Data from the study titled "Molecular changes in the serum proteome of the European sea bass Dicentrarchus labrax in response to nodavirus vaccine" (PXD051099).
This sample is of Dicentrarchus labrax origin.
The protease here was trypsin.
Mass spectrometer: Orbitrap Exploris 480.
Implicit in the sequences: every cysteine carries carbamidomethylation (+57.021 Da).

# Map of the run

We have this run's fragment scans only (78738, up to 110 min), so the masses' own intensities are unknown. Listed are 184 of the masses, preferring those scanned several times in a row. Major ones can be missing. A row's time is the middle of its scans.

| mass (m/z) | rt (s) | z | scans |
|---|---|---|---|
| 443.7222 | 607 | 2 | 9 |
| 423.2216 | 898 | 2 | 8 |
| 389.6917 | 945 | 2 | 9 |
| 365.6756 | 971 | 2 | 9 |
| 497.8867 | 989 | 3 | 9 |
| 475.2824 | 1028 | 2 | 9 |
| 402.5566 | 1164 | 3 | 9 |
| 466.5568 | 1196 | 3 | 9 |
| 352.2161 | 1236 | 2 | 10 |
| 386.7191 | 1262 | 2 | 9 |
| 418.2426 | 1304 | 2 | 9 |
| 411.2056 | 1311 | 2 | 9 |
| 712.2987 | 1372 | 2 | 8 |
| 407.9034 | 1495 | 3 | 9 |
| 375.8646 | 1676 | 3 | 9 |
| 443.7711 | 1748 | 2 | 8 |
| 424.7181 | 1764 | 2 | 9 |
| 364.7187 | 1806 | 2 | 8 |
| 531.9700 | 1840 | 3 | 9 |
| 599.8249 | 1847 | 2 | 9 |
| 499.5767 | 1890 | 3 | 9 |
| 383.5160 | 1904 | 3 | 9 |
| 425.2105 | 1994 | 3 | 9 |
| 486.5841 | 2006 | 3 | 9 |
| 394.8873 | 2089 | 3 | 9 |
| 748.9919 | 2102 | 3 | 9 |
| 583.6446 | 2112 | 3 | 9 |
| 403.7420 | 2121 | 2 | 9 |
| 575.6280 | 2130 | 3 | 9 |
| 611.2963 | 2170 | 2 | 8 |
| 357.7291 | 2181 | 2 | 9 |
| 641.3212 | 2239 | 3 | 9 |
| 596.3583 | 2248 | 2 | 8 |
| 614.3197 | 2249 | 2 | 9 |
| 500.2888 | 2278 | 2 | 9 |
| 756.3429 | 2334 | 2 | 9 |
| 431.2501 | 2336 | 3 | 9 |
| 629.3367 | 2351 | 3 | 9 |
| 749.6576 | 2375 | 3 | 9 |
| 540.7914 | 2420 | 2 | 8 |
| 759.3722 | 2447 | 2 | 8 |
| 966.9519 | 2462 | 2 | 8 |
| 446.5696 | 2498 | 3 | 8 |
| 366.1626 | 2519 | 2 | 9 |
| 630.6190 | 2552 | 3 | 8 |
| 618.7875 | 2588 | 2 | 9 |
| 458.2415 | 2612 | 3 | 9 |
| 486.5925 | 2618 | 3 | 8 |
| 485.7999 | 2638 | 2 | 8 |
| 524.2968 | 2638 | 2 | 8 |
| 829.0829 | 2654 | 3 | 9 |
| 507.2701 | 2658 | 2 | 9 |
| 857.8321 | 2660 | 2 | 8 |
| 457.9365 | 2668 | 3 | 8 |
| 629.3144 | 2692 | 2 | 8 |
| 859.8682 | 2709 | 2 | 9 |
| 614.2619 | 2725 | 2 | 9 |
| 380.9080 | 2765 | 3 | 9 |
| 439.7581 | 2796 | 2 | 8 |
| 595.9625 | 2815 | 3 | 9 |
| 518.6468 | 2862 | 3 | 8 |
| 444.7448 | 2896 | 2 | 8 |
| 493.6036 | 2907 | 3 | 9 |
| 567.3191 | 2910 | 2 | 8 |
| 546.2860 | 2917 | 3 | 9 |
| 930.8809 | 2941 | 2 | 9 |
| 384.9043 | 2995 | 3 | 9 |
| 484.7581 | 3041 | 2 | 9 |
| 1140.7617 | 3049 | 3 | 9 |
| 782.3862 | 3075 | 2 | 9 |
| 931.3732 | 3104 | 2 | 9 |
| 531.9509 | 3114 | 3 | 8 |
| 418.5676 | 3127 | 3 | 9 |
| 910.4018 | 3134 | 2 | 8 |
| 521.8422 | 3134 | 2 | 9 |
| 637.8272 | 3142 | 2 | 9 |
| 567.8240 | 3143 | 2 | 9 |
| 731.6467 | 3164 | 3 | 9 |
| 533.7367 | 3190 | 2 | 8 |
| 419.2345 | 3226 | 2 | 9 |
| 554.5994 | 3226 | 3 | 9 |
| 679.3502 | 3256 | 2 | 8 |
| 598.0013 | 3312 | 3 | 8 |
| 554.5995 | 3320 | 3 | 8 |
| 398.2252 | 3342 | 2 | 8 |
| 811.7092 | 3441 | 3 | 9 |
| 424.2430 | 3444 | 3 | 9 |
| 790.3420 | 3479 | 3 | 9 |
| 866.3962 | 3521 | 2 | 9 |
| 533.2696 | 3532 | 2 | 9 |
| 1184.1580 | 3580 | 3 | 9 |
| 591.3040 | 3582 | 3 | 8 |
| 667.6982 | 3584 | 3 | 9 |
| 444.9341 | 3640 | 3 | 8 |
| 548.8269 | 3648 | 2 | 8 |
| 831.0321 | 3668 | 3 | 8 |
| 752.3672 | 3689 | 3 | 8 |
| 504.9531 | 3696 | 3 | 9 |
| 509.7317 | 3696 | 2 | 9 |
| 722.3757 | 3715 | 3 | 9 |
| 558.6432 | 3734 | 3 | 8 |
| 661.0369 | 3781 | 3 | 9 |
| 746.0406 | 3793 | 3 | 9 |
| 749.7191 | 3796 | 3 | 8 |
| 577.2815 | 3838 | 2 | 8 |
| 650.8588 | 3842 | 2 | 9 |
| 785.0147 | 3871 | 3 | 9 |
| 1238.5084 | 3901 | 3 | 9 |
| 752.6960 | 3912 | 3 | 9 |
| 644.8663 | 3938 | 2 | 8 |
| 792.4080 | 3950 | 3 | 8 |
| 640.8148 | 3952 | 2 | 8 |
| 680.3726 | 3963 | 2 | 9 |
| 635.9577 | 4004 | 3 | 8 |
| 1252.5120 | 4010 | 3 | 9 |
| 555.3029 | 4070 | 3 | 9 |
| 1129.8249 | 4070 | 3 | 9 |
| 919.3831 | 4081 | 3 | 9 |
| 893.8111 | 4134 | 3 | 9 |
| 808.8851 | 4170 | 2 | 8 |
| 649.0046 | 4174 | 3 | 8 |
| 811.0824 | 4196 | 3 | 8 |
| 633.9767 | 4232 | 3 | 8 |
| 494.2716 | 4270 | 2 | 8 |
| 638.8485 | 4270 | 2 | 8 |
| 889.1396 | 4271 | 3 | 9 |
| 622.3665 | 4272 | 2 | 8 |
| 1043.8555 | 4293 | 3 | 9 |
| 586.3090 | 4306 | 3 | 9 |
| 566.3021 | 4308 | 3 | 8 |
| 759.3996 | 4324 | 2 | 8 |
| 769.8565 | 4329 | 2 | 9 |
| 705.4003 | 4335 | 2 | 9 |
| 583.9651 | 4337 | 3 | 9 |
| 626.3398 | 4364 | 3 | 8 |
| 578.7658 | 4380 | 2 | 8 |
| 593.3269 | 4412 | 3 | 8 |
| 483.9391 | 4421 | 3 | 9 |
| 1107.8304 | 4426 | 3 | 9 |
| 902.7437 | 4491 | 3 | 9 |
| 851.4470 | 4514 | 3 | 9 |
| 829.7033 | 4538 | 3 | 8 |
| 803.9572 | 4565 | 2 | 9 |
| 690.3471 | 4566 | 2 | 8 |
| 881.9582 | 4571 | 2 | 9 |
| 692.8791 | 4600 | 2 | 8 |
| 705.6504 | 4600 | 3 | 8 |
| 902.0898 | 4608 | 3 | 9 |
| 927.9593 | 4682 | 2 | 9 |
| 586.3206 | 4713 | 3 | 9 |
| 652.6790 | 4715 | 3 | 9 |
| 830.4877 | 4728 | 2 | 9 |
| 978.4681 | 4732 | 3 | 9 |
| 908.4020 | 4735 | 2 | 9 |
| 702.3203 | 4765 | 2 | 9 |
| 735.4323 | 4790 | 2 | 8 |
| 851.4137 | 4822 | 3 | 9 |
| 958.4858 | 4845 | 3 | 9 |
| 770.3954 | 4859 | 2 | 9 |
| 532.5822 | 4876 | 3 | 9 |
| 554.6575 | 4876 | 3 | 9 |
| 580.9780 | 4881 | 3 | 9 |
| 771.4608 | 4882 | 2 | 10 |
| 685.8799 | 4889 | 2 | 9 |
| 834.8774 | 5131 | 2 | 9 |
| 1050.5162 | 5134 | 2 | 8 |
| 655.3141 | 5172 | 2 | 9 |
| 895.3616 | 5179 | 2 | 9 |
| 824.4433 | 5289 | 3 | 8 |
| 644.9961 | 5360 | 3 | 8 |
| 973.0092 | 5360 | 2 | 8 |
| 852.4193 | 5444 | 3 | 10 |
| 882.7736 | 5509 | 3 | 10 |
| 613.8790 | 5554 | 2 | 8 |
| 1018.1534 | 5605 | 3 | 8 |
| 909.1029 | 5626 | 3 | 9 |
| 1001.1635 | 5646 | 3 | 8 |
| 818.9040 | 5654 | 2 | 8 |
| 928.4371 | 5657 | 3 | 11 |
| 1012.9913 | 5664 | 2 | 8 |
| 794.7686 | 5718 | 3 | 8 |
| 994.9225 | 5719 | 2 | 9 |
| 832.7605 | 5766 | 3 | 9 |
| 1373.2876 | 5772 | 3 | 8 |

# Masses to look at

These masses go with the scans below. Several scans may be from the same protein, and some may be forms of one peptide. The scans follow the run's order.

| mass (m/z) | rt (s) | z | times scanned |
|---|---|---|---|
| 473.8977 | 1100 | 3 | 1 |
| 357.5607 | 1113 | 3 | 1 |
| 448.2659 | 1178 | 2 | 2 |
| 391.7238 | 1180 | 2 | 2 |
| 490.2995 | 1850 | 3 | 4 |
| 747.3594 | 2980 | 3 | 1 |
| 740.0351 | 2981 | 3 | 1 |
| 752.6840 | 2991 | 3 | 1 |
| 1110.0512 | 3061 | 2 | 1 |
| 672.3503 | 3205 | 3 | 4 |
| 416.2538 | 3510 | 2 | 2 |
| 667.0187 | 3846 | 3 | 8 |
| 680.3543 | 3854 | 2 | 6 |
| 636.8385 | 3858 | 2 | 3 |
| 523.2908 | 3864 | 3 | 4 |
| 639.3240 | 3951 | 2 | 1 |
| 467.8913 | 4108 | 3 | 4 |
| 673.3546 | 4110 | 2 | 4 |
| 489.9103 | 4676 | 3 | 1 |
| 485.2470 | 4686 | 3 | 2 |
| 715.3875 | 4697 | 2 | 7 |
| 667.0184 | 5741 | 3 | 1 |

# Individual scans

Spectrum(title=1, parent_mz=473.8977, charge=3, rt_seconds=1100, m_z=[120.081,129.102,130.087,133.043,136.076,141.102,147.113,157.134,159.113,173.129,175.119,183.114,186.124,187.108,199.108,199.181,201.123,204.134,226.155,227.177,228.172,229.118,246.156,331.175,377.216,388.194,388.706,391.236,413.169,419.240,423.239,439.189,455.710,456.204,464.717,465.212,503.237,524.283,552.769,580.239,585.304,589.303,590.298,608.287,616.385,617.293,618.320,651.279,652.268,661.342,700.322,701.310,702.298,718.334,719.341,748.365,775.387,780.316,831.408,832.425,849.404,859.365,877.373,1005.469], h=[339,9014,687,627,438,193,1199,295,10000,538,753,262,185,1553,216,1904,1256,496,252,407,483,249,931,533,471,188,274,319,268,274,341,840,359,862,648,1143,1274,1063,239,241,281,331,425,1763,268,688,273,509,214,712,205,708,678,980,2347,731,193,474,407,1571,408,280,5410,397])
Candidate: SVEVKPEADCTGK (99%)
Assignments:
mz,ion
129.102,y1-H2O+
130.087,y1-NH3+
133.043,C(cam) immonium
147.113,y1+
159.113,a2+
186.124,y2-H2O+
187.108,b2+
201.123,internal VE-CO
204.134,y2+
226.155,internal KP
228.172,internal VK
229.118,internal VE
413.169,internal PEAD
439.189,y8++
465.212,y4+
503.237,y9++
552.769,y10++
580.239,y5+
608.287,y11-H2O++
617.293,y11++
651.279,y6+
780.316,y7+
859.365,y8-H2O+
877.373,y8+
1005.469,y9+

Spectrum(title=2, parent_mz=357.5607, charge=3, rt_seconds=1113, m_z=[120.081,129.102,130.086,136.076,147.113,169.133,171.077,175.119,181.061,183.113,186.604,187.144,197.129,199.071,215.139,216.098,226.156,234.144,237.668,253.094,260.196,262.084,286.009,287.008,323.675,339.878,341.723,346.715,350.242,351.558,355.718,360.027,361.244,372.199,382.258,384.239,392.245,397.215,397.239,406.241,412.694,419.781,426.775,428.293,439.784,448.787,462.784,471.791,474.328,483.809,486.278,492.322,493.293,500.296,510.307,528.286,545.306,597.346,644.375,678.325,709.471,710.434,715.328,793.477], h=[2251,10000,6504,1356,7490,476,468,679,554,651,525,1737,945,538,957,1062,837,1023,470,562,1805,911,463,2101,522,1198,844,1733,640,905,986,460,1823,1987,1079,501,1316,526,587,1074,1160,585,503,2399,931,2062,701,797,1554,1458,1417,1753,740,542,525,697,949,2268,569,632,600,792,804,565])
Candidate: SQRPKLTLK (99%)
Assignments:
mz,ion
129.102,y1-H2O+
130.086,y1-NH3+
147.113,y1+
186.604,b3++
187.144,internal LT-CO
197.129,internal LT-H2O
199.071,b2-NH3+
215.139,internal LT
216.098,b2+
226.156,internal PK
237.668,y4++
260.196,y2+
346.715,b6-H2O++
350.242,y6++
351.558,precursor-H2O+++
355.718,b6++
361.244,y3+
372.199,b3+
382.258,internal RPK
397.239,b7-H2O++
406.241,b7++
419.781,y7-NH3++
428.293,y7++
462.784,b8++
474.328,y4+
483.809,y8-NH3++
492.322,y8++
597.346,b5+
710.434,b6+

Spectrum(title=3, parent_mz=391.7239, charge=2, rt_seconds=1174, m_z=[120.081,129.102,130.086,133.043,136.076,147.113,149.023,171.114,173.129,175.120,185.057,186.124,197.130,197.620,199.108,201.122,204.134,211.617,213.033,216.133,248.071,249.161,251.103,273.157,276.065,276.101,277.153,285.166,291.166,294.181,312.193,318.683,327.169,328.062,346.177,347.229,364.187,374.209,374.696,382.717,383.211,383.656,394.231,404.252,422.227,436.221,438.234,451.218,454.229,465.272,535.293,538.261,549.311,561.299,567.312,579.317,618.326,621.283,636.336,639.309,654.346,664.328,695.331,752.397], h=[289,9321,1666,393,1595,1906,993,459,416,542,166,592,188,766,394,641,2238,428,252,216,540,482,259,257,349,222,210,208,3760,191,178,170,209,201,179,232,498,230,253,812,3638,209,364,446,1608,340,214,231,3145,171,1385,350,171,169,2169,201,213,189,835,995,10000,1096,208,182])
Candidate: KSLYSGK (99%)
Assignments:
mz,ion
129.102,y1-H2O+
130.086,y1-NH3+
136.076,Y immonium
147.113,y1+
173.129,internal SL-CO
186.124,y2-H2O+
199.108,b2-NH3+
201.122,internal SL
204.134,y2+
216.133,b2+
249.161,internal LY-CO
251.103,internal YS
273.157,y3-H2O+
277.153,internal LY
291.166,y3+
312.193,b3-NH3+
346.177,internal SLY-H2O
364.187,internal SLY
382.717,precursor-H2O++
383.211,precursor-NH3++
436.221,y4-H2O+
451.218,internal SLYS
454.229,y4+
561.299,b5-H2O+
567.312,y5+
579.317,b5+
618.326,b6-H2O+
636.336,b6+
654.346,y6+

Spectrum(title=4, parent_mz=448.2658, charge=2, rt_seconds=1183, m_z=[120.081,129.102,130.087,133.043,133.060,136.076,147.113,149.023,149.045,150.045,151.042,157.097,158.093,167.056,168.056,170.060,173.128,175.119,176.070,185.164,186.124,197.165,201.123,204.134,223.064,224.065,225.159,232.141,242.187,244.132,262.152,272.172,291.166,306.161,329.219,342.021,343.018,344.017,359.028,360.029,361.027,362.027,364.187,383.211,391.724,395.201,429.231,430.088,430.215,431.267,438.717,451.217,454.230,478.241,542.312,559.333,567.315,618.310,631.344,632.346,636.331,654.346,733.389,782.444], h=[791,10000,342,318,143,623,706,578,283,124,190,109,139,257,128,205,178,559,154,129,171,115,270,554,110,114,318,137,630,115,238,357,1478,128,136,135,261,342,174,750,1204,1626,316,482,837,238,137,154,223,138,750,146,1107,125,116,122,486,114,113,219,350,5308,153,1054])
Relative to scan 3, this peptide measures about 113.08 Da heavier. Recurring here: that scan's y1+, y2+, y3+, y4+, y5+ and y6+. Moved by the same mass: that scan's b2+ to 329.219 (b3+ here).
Candidate: LKSLYSGK (99%)
Assignments:
mz,ion
129.102,y1-H2O+
130.087,y1-NH3+
136.076,Y immonium
147.113,y1+
186.124,y2-H2O+
204.134,y2+
225.159,b2-NH3+
242.187,b2+
291.166,y3+
329.219,b3+
364.187,internal SLY
383.211,y7-NH3++
391.724,y7++
451.217,internal SLYS
454.230,y4+
567.315,y5+
636.331,y6-H2O+
654.346,y6+
782.444,y7+

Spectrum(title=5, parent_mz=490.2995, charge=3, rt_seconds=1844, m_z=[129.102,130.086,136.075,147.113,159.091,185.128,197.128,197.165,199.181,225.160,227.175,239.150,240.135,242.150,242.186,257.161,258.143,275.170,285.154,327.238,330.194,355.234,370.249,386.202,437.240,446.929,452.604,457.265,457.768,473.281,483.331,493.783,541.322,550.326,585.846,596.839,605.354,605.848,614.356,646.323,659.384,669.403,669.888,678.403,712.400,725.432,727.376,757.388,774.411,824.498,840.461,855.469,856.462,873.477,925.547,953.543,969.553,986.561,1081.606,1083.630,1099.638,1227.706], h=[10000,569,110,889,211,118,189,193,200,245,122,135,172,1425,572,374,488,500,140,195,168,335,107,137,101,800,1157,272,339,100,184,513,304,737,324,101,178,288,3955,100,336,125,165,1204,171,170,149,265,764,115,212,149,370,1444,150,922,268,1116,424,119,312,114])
Candidate: LKGALLVDRVEQK (99%)
Assignments:
mz,ion
129.102,y1-H2O+
130.086,y1-NH3+
147.113,y1+
185.128,internal AL
199.181,internal LL-CO
225.160,b2-NH3+
227.175,internal LL
242.150,internal GAL
242.186,b2+
257.161,y2-H2O+
258.143,y2-NH3+
275.170,y2+
330.194,y5++
355.234,internal GALL
370.249,b4+
386.202,y3-H2O+
437.240,y7++
452.604,y12+++
483.331,b5+
493.783,y8++
541.322,y9-H2O++
550.326,y9++
585.846,y10++
605.354,y11-H2O++
605.848,y11-NH3++
614.356,y11++
659.384,y5+
669.403,y12-H2O++
669.888,y12-NH3++
678.403,y12++
757.388,y6-NH3+
774.411,y6+
855.469,y7-H2O+
873.477,y7+
986.561,y8+
1099.638,y9+
1227.706,y11+

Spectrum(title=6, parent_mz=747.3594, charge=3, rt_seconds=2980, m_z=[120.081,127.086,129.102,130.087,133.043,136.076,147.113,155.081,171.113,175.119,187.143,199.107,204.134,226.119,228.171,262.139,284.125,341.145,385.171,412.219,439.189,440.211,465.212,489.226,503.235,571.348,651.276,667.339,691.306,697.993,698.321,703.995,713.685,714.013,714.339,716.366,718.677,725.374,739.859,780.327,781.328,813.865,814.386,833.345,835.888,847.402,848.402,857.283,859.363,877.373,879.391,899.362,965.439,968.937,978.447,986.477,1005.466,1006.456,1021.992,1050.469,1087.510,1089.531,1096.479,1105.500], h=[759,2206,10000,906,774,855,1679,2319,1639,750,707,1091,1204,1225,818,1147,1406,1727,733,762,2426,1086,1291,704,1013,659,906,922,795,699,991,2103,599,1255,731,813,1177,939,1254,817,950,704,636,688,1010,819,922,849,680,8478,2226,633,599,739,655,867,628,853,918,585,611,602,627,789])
Candidate: TPADVTTLSVEVKPEADCTGK with a sodium ion in place of a proton (+21.982 Da); the site is not settled (40%); another sequence or form (60%)
Assignments:
mz,ion
129.102,y1-H2O+
130.087,y1-NH3+
133.043,C(cam) immonium
147.113,y1+
171.113,a2+
199.107,b2+
204.134,y2+
284.125,internal PAD
385.171,b4+
439.189,y8++
465.212,y4+
503.235,y9++
651.276,y6+
859.363,y8-H2O+
877.373,y8+
1005.466,y9+
1087.510,y10-NH3+

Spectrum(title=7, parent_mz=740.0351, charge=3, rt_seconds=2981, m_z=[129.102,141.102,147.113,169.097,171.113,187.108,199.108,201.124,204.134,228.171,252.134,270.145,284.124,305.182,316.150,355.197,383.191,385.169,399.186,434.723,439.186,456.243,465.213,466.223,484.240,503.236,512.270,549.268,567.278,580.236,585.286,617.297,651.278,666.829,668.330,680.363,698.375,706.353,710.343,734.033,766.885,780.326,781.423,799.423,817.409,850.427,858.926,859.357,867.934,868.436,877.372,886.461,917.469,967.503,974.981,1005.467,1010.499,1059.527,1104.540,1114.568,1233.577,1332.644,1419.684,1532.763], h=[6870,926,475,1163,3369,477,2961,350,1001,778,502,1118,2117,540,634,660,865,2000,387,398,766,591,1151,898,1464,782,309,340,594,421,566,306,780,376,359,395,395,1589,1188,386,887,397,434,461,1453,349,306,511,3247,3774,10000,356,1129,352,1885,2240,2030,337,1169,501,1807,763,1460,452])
Against scan 1, this peptide measures about 798.41 Da heavier. The peaks in common include that scan's y5+, y6+, y7+, y8+, y8++, y9+, y9++ and y11++.
Candidate: TPADVTTLSVEVKPEADCTGK (99%)
Assignments:
mz,ion
129.102,y1-H2O+
141.102,internal PA-CO
147.113,y1+
169.097,internal PA
171.113,a2+
187.108,y2-NH3+
199.108,b2+
201.124,internal VT
204.134,y2+
228.171,internal VK
252.134,b3-H2O+
270.145,b3+
284.124,internal PAD
305.182,y3+
316.150,internal DVT
355.197,internal KPE
383.191,internal PADV
385.169,b4+
439.186,y8++
456.243,a5+
465.213,y4+
484.240,b5+
503.236,y9++
567.278,b6-H2O+
580.236,y5+
585.286,b6+
617.297,y11++
651.278,y6+
666.829,y12++
668.330,b7-H2O+
706.353,y20+++
710.343,y13++
734.033,precursor-H2O+++
766.885,y14++
780.326,y7+
799.423,b8+
817.409,y15++
858.926,y16-H2O++
859.357,y8-H2O+
867.934,y16++
868.436,b9-H2O+
877.372,y8+
886.461,b9+
917.469,y17++
967.503,b10-H2O+
974.981,y18++
1005.467,y9+
1010.499,y19++
1104.540,y10+
1114.568,b11+
1233.577,y11+
1332.644,y12+
1419.684,y13+
1532.763,y14+

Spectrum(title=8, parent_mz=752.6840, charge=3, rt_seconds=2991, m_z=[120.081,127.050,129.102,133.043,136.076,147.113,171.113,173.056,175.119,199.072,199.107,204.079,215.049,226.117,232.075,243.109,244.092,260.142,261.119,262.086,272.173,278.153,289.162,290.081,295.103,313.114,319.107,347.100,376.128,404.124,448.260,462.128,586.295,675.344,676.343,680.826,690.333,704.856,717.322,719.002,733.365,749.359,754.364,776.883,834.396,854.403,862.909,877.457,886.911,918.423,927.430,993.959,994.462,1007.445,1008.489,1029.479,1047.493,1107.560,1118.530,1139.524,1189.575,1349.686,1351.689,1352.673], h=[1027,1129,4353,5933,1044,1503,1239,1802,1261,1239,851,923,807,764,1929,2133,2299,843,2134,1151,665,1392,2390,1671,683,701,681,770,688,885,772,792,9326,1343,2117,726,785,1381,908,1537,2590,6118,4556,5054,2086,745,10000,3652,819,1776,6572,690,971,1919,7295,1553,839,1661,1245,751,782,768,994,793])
Candidate: TPADVTTLSVEVKPEADCTGK plus a calcium ion in place of two protons (+37.947 Da), site not determined (40%); another sequence or form (60%)
Assignments:
mz,ion
129.102,y1-H2O+
133.043,C(cam) immonium
147.113,y1+
171.113,a2+
199.107,b2+
690.333,b13++
719.002,y20+++
886.911,y16++
927.430,y17-H2O++
993.959,y18++
994.462,y18++ isotope
1029.479,y19++

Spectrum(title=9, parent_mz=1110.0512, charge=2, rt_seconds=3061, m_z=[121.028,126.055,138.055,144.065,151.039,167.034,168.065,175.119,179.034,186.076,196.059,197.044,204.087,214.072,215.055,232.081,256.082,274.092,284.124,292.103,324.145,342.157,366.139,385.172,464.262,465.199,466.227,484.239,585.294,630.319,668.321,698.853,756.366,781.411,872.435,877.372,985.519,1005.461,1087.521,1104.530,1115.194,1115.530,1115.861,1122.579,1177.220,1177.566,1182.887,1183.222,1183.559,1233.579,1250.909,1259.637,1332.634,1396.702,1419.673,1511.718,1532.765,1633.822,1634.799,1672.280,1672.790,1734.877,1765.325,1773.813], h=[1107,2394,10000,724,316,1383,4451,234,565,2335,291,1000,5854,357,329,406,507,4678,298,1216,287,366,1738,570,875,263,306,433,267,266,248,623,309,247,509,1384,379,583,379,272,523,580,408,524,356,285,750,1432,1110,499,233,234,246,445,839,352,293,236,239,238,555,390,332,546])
Candidate: TPADVTTLSVEVKPEADCTGK isolated at M+1 (90%)
Assignments:
mz,ion
385.172,b4+
466.227,b5-H2O+
484.239,b5+
585.294,b6+
668.321,b7-H2O+
781.411,b8-H2O+
877.372,y8+
985.519,b10+
1005.461,y9+
1087.521,y10-NH3+
1104.530,y10+
1233.579,y11+
1332.634,y12+
1419.673,y13+
1532.765,y14+
1633.822,y15+
1734.877,y16+

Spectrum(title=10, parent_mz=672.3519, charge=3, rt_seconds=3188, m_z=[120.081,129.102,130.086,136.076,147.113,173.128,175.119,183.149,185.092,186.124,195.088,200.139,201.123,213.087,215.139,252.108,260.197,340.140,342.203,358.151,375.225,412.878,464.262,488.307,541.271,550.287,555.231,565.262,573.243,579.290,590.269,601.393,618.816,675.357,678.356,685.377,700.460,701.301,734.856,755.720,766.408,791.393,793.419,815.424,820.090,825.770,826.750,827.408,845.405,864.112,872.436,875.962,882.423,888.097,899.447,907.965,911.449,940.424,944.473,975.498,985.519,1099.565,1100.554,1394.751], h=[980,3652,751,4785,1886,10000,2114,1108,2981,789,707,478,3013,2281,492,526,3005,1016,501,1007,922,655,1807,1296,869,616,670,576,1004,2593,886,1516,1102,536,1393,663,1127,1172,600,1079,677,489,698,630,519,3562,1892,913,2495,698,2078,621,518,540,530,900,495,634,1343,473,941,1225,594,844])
Candidate: SLYSGKESTTNM(ox)VILDIK (90%)
Assignments:
mz,ion
129.102,y1-H2O+
130.086,y1-NH3+
136.076,Y immonium
147.113,y1+
173.128,a2+
201.123,b2+
260.197,y2+
342.203,internal ILD
375.225,y3+
488.307,y4+
601.393,y5+
700.460,y6+
875.962,y16-CH4SO++
899.447,y16-NH3++
907.965,y16++

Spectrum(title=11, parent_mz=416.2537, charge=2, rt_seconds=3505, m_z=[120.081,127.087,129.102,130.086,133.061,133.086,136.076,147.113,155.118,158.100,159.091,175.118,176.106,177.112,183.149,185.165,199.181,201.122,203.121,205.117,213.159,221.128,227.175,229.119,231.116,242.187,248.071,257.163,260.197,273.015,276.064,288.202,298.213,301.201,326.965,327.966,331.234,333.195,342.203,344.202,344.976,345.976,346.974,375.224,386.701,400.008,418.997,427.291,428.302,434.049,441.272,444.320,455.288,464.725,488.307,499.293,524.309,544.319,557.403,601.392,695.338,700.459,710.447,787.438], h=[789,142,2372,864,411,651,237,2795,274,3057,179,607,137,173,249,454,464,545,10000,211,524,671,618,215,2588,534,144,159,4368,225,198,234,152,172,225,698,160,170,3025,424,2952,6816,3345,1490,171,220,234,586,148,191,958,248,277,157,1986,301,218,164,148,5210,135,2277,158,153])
Relative to scan 10, this peptide measures about 1183.54 Da lighter. Recurring here: that scan's y1+, y2+, y3+, y4+, y5+ and y6+.
Candidate: MVILDIK (99%)
Assignments:
mz,ion
129.102,y1-H2O+
130.086,y1-NH3+
147.113,y1+
185.165,internal VI-CO
199.181,internal IL-CO
201.122,internal LD-CO
203.121,a2+
213.159,internal VI
227.175,internal IL
229.119,internal LD
231.116,b2+
242.187,y2-H2O+
260.197,y2+
301.201,y5++
342.203,internal ILD
344.202,b3+
375.224,y3+
441.272,internal VILD
455.288,internal ILDI
488.307,y4+
601.392,y5+
700.459,y6+

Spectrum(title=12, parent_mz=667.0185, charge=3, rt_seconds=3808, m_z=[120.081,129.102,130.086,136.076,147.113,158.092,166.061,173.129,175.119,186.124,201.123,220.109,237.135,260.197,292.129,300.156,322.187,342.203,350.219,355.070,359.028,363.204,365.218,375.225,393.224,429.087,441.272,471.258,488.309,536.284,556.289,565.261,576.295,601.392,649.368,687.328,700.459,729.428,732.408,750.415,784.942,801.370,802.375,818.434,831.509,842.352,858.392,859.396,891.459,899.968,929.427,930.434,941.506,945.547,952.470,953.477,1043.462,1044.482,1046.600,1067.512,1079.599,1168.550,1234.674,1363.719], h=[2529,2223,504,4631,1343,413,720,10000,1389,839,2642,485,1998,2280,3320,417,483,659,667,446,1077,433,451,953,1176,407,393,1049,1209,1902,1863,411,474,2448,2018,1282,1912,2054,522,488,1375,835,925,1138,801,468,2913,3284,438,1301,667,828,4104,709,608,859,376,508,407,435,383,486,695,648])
Against scan 10, this peptide measures about 16.00 Da lighter. Shared peaks include scan 10's b2+, y1+, y2+, y3+, y4+, y5+ and y6+. Shifted by that mass, divided by the ion's charge: scan 10's y16++ to 899.968.
Candidate: SLYSGKESTTNMVILDIK (99%)
Assignments:
mz,ion
129.102,y1-H2O+
130.086,y1-NH3+
136.076,Y immonium
147.113,y1+
173.129,a2+
186.124,internal GK
201.123,b2+
260.197,y2+
342.203,internal ILD
375.225,y3+
441.272,internal VILD
488.309,y4+
601.392,y5+
700.459,y6+
818.434,y15++
831.509,y7+
891.459,y16-NH3++
899.968,y16++
945.547,y8+
1046.600,y9+
1168.550,b11+
1234.674,y11+
1363.719,y12+
Further peaks fit a co-eluting peptide: VHLDAITSDNAGNMYAFR (3+, m/z 665.65): y1+ 175.119, b2+ 237.135, y2+ 322.187, b3+ 350.219, y3+ 393.224, b5+ 536.284, y4+ 556.289, b6+ 649.368, y5+ 687.328, b7+ 750.415, y6+ 801.370, y7+ 858.392, y8+ 929.427, b9+ 952.470

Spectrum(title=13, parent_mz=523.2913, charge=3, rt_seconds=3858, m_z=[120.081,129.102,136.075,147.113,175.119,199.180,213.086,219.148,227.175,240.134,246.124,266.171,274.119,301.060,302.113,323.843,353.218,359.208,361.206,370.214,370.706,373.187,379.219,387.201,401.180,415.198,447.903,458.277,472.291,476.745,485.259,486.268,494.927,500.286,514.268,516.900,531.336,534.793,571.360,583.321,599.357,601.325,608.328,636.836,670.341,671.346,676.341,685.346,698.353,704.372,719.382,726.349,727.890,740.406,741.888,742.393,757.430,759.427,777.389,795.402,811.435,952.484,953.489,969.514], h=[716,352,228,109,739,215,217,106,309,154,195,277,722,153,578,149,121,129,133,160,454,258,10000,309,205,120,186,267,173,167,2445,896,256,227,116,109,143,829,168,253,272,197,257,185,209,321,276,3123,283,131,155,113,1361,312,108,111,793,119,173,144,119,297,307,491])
Candidate: ILS(-h2o)GFVPDPESLRR (90%)
Assignments:
mz,ion
120.081,F immonium
175.119,y1+
199.180,a2+
213.086,internal PD
227.175,b2+
240.134,internal LS(-h2o)G
266.171,y4++
274.119,internal S(-h2o)GF
353.218,b4+
370.214,y6-H2O++
370.706,y6-NH3++
373.187,internal S(-h2o)GFV
379.219,y6++
387.201,internal LS(-h2o)GF
447.903,y12+++
472.291,a5+
476.745,y8-NH3++
485.259,y8++
486.268,internal ESLR
500.286,b5+
531.336,y4+
534.793,y9++
571.360,a6+
583.321,internal PESLR
599.357,b6+
608.328,y10++
636.836,y11++
671.346,y12++
719.382,y13-NH3++
727.890,y13++
740.406,y6-NH3+
757.430,y6+
811.435,b8+
952.484,y8-NH3+
953.489,y8-NH3+ isotope
969.514,y8+

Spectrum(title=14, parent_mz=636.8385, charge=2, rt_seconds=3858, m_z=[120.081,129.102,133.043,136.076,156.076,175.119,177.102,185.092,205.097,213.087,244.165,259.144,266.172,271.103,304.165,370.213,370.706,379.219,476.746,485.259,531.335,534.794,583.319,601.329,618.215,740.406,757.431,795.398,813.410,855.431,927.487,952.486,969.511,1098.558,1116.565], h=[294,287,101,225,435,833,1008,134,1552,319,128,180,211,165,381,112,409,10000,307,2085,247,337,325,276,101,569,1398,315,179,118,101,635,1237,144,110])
Compared with scan 13, the neutral mass is about 295.19 Da lighter. Recurring here: that scan's y1+, y4+, y6+, y6++, y8+, y8++ and y9++. Moved by the same mass: scan 13's b5+ to 205.097 (b2+ here), b6+ to 304.165 (b3+ here).
Candidate: GFVPDPESLRR (99%)
Assignments:
mz,ion
120.081,F immonium
175.119,y1+
177.102,a2+
185.092,internal PD-CO
205.097,b2+
213.087,internal PD
304.165,b3+
370.213,y6-H2O++
370.706,y6-NH3++
379.219,y6++
476.746,y8-NH3++
485.259,y8++
531.335,y4+
534.794,y9++
583.319,internal PESLR
740.406,y6-NH3+
757.431,y6+
855.431,y7-NH3+
952.486,y8-NH3+
969.511,y8+
1098.558,b10+

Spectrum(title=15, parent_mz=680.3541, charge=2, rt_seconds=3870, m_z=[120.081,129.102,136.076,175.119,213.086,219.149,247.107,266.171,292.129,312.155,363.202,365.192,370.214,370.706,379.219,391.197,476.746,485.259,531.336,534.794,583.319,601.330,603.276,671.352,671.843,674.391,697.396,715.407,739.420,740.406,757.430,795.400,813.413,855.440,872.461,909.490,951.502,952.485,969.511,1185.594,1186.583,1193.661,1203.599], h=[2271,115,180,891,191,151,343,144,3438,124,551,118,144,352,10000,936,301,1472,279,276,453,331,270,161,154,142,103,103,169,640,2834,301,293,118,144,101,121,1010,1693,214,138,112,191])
Compared with scan 14, the neutral mass is about 87.03 Da heavier. The peaks in common include that scan's y1+, y4+, y6+, y6++, y8+, y8++ and y9++. Shifted by that mass: that scan's b2+ to 292.129 (b3+ here), b3+ to 391.197 (b4+ here), b10+ to 1185.594 (b11+ here).
Candidate: SGFVPDPESLRR (99%)
Assignments:
mz,ion
120.081,F immonium
175.119,y1+
213.086,internal PD
292.129,b3+
312.155,internal VPD
363.202,a4+
370.214,y6-H2O++
370.706,y6-NH3++
379.219,y6++
391.197,b4+
476.746,y8-NH3++
485.259,y8++
531.336,y4+
534.794,y9++
583.319,internal PESLR
603.276,b6+
671.352,precursor-H2O++
671.843,precursor-NH3++
739.420,y6-H2O+
740.406,y6-NH3+
757.430,y6+
872.461,y7+
951.502,y8-H2O+
952.485,y8-NH3+
969.511,y8+
1185.594,b11+

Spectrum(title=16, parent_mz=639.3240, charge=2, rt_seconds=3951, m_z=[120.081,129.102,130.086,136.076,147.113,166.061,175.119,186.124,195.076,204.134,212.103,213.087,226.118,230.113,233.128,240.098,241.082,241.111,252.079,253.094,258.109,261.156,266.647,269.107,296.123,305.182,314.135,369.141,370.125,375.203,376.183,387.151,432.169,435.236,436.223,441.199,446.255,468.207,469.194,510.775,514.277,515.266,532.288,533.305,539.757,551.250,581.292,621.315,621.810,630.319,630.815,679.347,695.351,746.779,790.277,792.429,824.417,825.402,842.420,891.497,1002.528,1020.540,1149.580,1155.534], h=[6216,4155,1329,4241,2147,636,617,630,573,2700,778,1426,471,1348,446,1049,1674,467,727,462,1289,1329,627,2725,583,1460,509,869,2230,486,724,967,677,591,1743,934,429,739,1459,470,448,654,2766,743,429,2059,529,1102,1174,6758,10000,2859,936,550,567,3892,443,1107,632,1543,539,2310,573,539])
Candidate: QEEVLKDMTGK (99%)
Assignments:
mz,ion
129.102,y1-H2O+
130.086,y1-NH3+
147.113,y1+
186.124,y2-H2O+
204.134,y2+
230.113,a2+
240.098,b2-H2O+
241.082,b2-NH3+
258.109,b2+
305.182,y3+
369.141,b3-H2O+
370.125,b3-NH3+
387.151,b3+
436.223,y4+
446.255,y8++
468.207,b4-H2O+
469.194,b4-NH3+
510.775,y9++
551.250,y5+
581.292,b5-H2O+
630.319,precursor-H2O++
630.815,precursor-NH3++
679.347,y6+
792.429,y7+
824.417,b7-H2O+
825.402,b7-NH3+
842.420,b7+
891.497,y8+
1002.528,y9-H2O+
1020.540,y9+
1149.580,y10+

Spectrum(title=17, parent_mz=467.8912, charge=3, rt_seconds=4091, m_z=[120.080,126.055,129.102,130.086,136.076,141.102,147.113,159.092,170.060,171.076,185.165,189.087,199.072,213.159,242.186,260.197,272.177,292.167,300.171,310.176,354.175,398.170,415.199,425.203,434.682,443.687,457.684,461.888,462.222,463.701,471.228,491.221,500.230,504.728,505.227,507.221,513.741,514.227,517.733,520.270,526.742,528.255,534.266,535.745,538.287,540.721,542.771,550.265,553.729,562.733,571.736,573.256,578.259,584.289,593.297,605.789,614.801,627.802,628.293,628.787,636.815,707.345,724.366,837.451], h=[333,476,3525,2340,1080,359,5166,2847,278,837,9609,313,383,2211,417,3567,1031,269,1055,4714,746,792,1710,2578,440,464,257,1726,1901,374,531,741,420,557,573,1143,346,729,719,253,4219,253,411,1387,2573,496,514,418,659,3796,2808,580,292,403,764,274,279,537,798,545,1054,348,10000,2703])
Candidate: ESTTNMVILDIK with a calcium ion in place of two protons (+37.947 Da); the site is not settled (40%); another sequence or form (60%)
Assignments:
mz,ion
129.102,y1-H2O+
130.086,y1-NH3+
147.113,y1+
189.087,a2+
199.072,b2-H2O+
242.186,y2-H2O+
260.197,y2+
461.888,precursor-H2O+++
462.222,precursor-H2O+++ isotope
542.771,y9++
584.289,y10-H2O++
593.297,y10++
627.802,y11-H2O++
628.293,y11-NH3++
636.815,y11++

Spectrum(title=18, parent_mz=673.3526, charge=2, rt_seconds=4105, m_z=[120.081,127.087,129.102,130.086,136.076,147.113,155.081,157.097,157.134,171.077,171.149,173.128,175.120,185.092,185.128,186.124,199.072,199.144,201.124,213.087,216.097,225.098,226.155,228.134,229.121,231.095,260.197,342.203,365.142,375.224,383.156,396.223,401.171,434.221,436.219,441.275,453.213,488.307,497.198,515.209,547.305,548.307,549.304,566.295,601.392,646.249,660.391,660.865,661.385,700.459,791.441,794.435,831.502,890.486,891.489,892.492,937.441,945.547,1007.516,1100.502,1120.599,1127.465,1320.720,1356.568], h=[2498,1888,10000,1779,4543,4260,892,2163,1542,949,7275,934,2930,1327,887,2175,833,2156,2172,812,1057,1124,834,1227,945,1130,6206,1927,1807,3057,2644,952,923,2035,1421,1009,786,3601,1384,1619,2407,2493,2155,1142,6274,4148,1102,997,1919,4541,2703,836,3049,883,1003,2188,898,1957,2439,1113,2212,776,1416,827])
Candidate: ESTT(-h2o)NMVILDIK (30%); EST(-h2o)TNMVILDIK (25%); ES(-h2o)TTNMVILDIK (20%); E(-h2o)STTNMVILDIK (10%)
Localization is not certain.
Assignments, taking the likeliest candidate:
mz,ion
129.102,y1-H2O+
130.086,y1-NH3+
147.113,y1+
199.072,b2-H2O+
260.197,y2+
342.203,internal ILD
375.224,y3+
383.156,b4-H2O+
401.171,b4+
441.275,internal VILD
488.307,y4+
497.198,b5-H2O+
515.209,b5+
601.392,y5+
646.249,b6+
700.459,y6+
831.502,y7+
945.547,y8+

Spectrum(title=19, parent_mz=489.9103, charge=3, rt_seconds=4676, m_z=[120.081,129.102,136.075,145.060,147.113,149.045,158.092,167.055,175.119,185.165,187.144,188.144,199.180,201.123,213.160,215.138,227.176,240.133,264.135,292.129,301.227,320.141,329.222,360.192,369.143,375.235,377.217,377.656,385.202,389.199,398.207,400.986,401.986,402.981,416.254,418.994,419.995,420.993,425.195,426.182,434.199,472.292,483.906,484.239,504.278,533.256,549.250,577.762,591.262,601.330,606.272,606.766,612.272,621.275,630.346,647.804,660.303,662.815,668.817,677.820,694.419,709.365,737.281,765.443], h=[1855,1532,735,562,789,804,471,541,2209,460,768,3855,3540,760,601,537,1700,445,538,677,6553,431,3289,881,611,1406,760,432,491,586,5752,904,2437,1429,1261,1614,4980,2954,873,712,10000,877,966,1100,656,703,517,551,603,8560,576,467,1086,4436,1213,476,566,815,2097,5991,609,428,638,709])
Against scan 13, this peptide measures about 100.14 Da lighter. The peaks in common include scan 13's b2+ and y1+. Shifted by that mass, divided by the ion's charge: scan 13's y12++ to 621.275 (y11++ here), y13++ to 677.820 (y12++ here).
Candidate: ILSGFVPDPESLR and a calcium ion in place of two protons (+37.947 Da), position not fixed by the fragments (90%)
Assignments:
mz,ion
120.081,F immonium
158.092,y1-NH3+
175.119,y1+
199.180,a2+
227.176,b2+
292.129,internal SGF
369.143,y6-NH3++
375.235,y3+
377.656,y6++
426.182,y7++
483.906,precursor-H2O+++
484.239,precursor-NH3+++
504.278,y4+
549.250,y9++
577.762,y10++
601.330,y5+
612.272,y11-H2O++
621.275,y11++
668.817,y12-H2O++
677.820,y12++
737.281,y6-NH3+

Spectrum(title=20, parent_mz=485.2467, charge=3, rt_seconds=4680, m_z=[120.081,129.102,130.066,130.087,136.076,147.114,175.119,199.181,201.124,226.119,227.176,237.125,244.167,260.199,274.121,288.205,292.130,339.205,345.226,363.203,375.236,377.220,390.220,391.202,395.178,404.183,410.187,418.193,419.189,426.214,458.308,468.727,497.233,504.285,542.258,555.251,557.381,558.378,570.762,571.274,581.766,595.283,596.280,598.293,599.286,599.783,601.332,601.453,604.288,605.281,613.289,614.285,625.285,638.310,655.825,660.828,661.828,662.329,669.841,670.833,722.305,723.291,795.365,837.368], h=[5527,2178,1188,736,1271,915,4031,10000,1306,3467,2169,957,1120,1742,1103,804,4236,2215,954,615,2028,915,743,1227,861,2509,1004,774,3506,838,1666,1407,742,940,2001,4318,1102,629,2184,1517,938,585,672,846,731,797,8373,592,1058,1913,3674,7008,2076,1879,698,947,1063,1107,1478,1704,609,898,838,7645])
Against scan 19, the neutral mass is about 13.99 Da lighter. Recurring here: scan 19's b2+, y1+, y3+, y4+ and y5+. Shifted by that mass, divided by the ion's charge: scan 19's y7++ to 419.189, y9++ to 542.258, y10++ to 570.762, y11++ to 614.285, y12++ to 670.833.
Candidate: ILSGFVPDPESLR, carrying an aluminium ion in place of three protons (+23.958 Da) at an undetermined site (90%)
Assignments:
mz,ion
120.081,F immonium
175.119,y1+
199.181,a2+
201.124,internal LS
227.176,b2+
274.121,internal SGF-H2O
288.205,y2+
292.130,internal SGF
375.236,y3+
391.202,internal SGFV
410.187,y7-H2O++
419.189,y7++
468.727,y8++
504.285,y4+
542.258,y9++
570.762,y10++
601.332,y5+
605.281,y11-H2O++
614.285,y11++
661.828,y12-H2O++
662.329,y12-H2O++ isotope
670.833,y12++
722.305,y6-H2O+
723.291,y6-NH3+
837.368,y7+

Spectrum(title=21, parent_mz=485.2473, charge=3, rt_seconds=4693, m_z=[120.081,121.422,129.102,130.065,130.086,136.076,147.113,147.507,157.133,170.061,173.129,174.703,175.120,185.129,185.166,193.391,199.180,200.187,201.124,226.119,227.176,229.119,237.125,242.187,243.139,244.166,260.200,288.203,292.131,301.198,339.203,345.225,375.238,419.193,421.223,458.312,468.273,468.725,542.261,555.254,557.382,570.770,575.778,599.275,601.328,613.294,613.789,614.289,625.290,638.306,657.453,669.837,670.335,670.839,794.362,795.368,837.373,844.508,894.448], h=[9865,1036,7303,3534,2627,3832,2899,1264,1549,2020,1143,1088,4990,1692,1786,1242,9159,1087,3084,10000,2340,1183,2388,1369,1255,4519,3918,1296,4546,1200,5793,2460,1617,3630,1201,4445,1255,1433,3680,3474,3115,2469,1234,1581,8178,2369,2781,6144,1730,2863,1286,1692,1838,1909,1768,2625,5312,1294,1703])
Same precursor as scan 20 and at about the same time. Shared peaks include that scan's y5+, y7+, y7++, y8++, y9++, y10++, y11++ and y12++.
Candidate: ILSGFVPDPESLR, carrying an aluminium ion in place of three protons (+23.958 Da) at an undetermined site (90%)
Assignments:
mz,ion
120.081,F immonium
175.120,y1+
199.180,a2+
227.176,b2+
288.203,y2+
292.131,internal SGF
375.238,y3+
419.193,y7++
468.725,y8++
542.261,y9++
570.770,y10++
601.328,y5+
614.289,y11++
670.839,y12++
837.373,y7+

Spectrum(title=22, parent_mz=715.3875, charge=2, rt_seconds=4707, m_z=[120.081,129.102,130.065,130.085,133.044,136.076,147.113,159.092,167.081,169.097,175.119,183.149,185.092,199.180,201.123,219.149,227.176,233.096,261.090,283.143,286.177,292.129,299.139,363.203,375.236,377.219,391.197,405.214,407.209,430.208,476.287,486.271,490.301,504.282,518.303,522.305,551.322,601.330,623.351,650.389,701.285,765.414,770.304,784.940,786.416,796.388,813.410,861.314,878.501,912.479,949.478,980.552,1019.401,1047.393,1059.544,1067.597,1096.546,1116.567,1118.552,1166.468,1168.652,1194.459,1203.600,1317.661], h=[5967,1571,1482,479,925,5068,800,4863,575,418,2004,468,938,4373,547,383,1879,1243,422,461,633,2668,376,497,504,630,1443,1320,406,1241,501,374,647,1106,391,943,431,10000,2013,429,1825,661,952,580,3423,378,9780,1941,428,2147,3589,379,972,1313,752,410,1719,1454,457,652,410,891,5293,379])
Compared with scan 20, this peptide measures about 23.96 Da lighter. Shared peaks include that scan's b2+, y1+, y3+, y4+ and y5+. Moved by the same mass, divided by the ion's charge: that scan's y7+ to 813.410, y7++ to 407.209.
Candidate: ILSGFVPDPESLR (99%)
Assignments:
mz,ion
120.081,F immonium
175.119,y1+
199.180,a2+
201.123,internal LS
227.176,b2+
292.129,internal SGF
375.236,y3+
391.197,internal SGFV
405.214,internal LSGF
407.209,y7++
486.271,y4-H2O+
490.301,a5+
504.282,y4+
518.303,b5+
601.330,y5+
796.388,y7-NH3+
813.410,y7+
912.479,y8+
1059.544,y9+
1116.567,y10+
1203.600,y11+
Further peaks fit a co-eluting peptide: ERDANDCWFYYTYAIR (3+, m/z 714.98): y4+ 522.305, y5+ 623.351, b6+ 701.285, y6+ 786.416, b7+ 861.314, y7+ 949.478, b8+ 1047.393, y8+ 1096.546, b9+ 1194.459

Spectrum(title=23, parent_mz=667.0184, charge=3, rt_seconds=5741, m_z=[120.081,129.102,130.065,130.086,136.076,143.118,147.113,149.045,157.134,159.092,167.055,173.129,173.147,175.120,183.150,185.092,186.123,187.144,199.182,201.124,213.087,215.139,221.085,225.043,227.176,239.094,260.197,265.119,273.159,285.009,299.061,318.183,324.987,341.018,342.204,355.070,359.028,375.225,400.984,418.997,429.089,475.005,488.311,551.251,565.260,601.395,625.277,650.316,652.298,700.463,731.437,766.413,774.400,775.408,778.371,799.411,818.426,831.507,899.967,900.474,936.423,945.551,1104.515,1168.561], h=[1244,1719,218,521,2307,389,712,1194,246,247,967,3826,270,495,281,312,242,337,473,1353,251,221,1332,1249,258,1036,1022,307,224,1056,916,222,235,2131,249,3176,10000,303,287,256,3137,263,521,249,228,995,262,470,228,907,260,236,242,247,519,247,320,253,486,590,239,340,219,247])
The same precursor as scan 12, but 32 min later. Shared peaks include that scan's y3+, y4+, y5+, y6+, y7+, y8+, y15++ and y16++.
Candidate: SLYSGKESTTNMVILDIK (99%)
Assignments:
mz,ion
129.102,y1-H2O+
130.086,y1-NH3+
136.076,Y immonium
147.113,y1+
173.129,a2+
201.124,b2+
260.197,y2+
273.159,internal SGK
342.204,internal ILD
375.225,y3+
488.311,y4+
601.395,y5+
700.463,y6+
766.413,y14-NH3++
818.426,y15++
831.507,y7+
899.967,y16++
900.474,y16++ isotope
936.423,b9-NH3+
945.551,y8+
1168.561,b11+

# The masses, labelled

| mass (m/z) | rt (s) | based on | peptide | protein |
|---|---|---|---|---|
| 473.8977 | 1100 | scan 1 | SVEVKPEADCTGK | Alpha-2-macroglobulin (A0A8P4G730) |
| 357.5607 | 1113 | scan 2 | SQRPKLTLK | Alpha-2-macroglobulin (A0A8P4G730) |
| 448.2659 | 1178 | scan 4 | LKSLYSGK | Alpha-2-macroglobulin (A0A8P4G730) |
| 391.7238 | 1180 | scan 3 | KSLYSGK | Alpha-2-macroglobulin (A0A8P4G730) |
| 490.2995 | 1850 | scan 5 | LKGALLVDRVEQK | Alpha-2-macroglobulin (A0A8P4G730) |
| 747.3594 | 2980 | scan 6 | TPADVTTLSVEVKPEADCTGK and a sodium ion in place of a proton (+21.982 Da), position not fixed by the fragments (only a guess) | Alpha-2-macroglobulin (A0A8P4G730), if the peptide is right |
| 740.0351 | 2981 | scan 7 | TPADVTTLSVEVKPEADCTGK | Alpha-2-macroglobulin (A0A8P4G730) |
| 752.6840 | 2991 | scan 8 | TPADVTTLSVEVKPEADCTGK with a calcium ion in place of two protons (+37.947 Da); the site is not settled (only a guess) | Alpha-2-macroglobulin (A0A8P4G730), if the peptide is right |
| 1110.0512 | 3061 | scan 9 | TPADVTTLSVEVKPEADCTGK isolated at M+1 | Alpha-2-macroglobulin (A0A8P4G730) |
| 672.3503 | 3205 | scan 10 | SLYSGKESTTNM(ox)VILDIK | Alpha-2-macroglobulin (A0A8P4G730) |
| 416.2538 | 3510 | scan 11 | MVILDIK | Alpha-2-macroglobulin (A0A8P4G730) |
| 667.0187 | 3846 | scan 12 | SLYSGKESTTNMVILDIK | Alpha-2-macroglobulin (A0A8P4G730) |
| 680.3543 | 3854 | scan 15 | SGFVPDPESLRR | Alpha-2-macroglobulin (A0A8P4G730) |
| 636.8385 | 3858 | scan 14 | GFVPDPESLRR | Alpha-2-macroglobulin (A0A8P4G730) |
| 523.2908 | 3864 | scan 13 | ILS(-h2o)GFVPDPESLRR | Alpha-2-macroglobulin (A0A8P4G730) |
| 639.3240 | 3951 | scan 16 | QEEVLKDMTGK | Alpha-2-macroglobulin (A0A8P4G730) |
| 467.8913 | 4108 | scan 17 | ESTTNMVILDIK with a calcium ion in place of two protons (+37.947 Da) (unlocalised) (only a guess) | Alpha-2-macroglobulin (A0A8P4G730), if the peptide is right |
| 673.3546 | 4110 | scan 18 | ESTT(-h2o)NMVILDIK (site uncertain) | Alpha-2-macroglobulin (A0A8P4G730) |
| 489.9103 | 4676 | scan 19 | ILSGFVPDPESLR with a calcium ion in place of two protons (+37.947 Da) (unlocalised) | Alpha-2-macroglobulin (A0A8P4G730) |
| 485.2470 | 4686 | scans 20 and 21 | ILSGFVPDPESLR and an aluminium ion in place of three protons (+23.958 Da), position not fixed by the fragments | Alpha-2-macroglobulin (A0A8P4G730) |
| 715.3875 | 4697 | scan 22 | ILSGFVPDPESLR | Alpha-2-macroglobulin (A0A8P4G730) |
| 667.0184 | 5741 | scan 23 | SLYSGKESTTNMVILDIK | Alpha-2-macroglobulin (A0A8P4G730) |

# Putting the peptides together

- Scans 1, 2, 3, 4, 5, 7, 9, 10, 11, 12, 13, 14, 15, 16, 18, 19, 20, 21, 22 and 23: 14 peptides of Alpha-2-macroglobulin (LOC127362165, A0A8P4G730). These scans cover residues 1291-1301 and 1324-1400 of its 1460 residues. Scans 6, 8 and 17 may belong here too.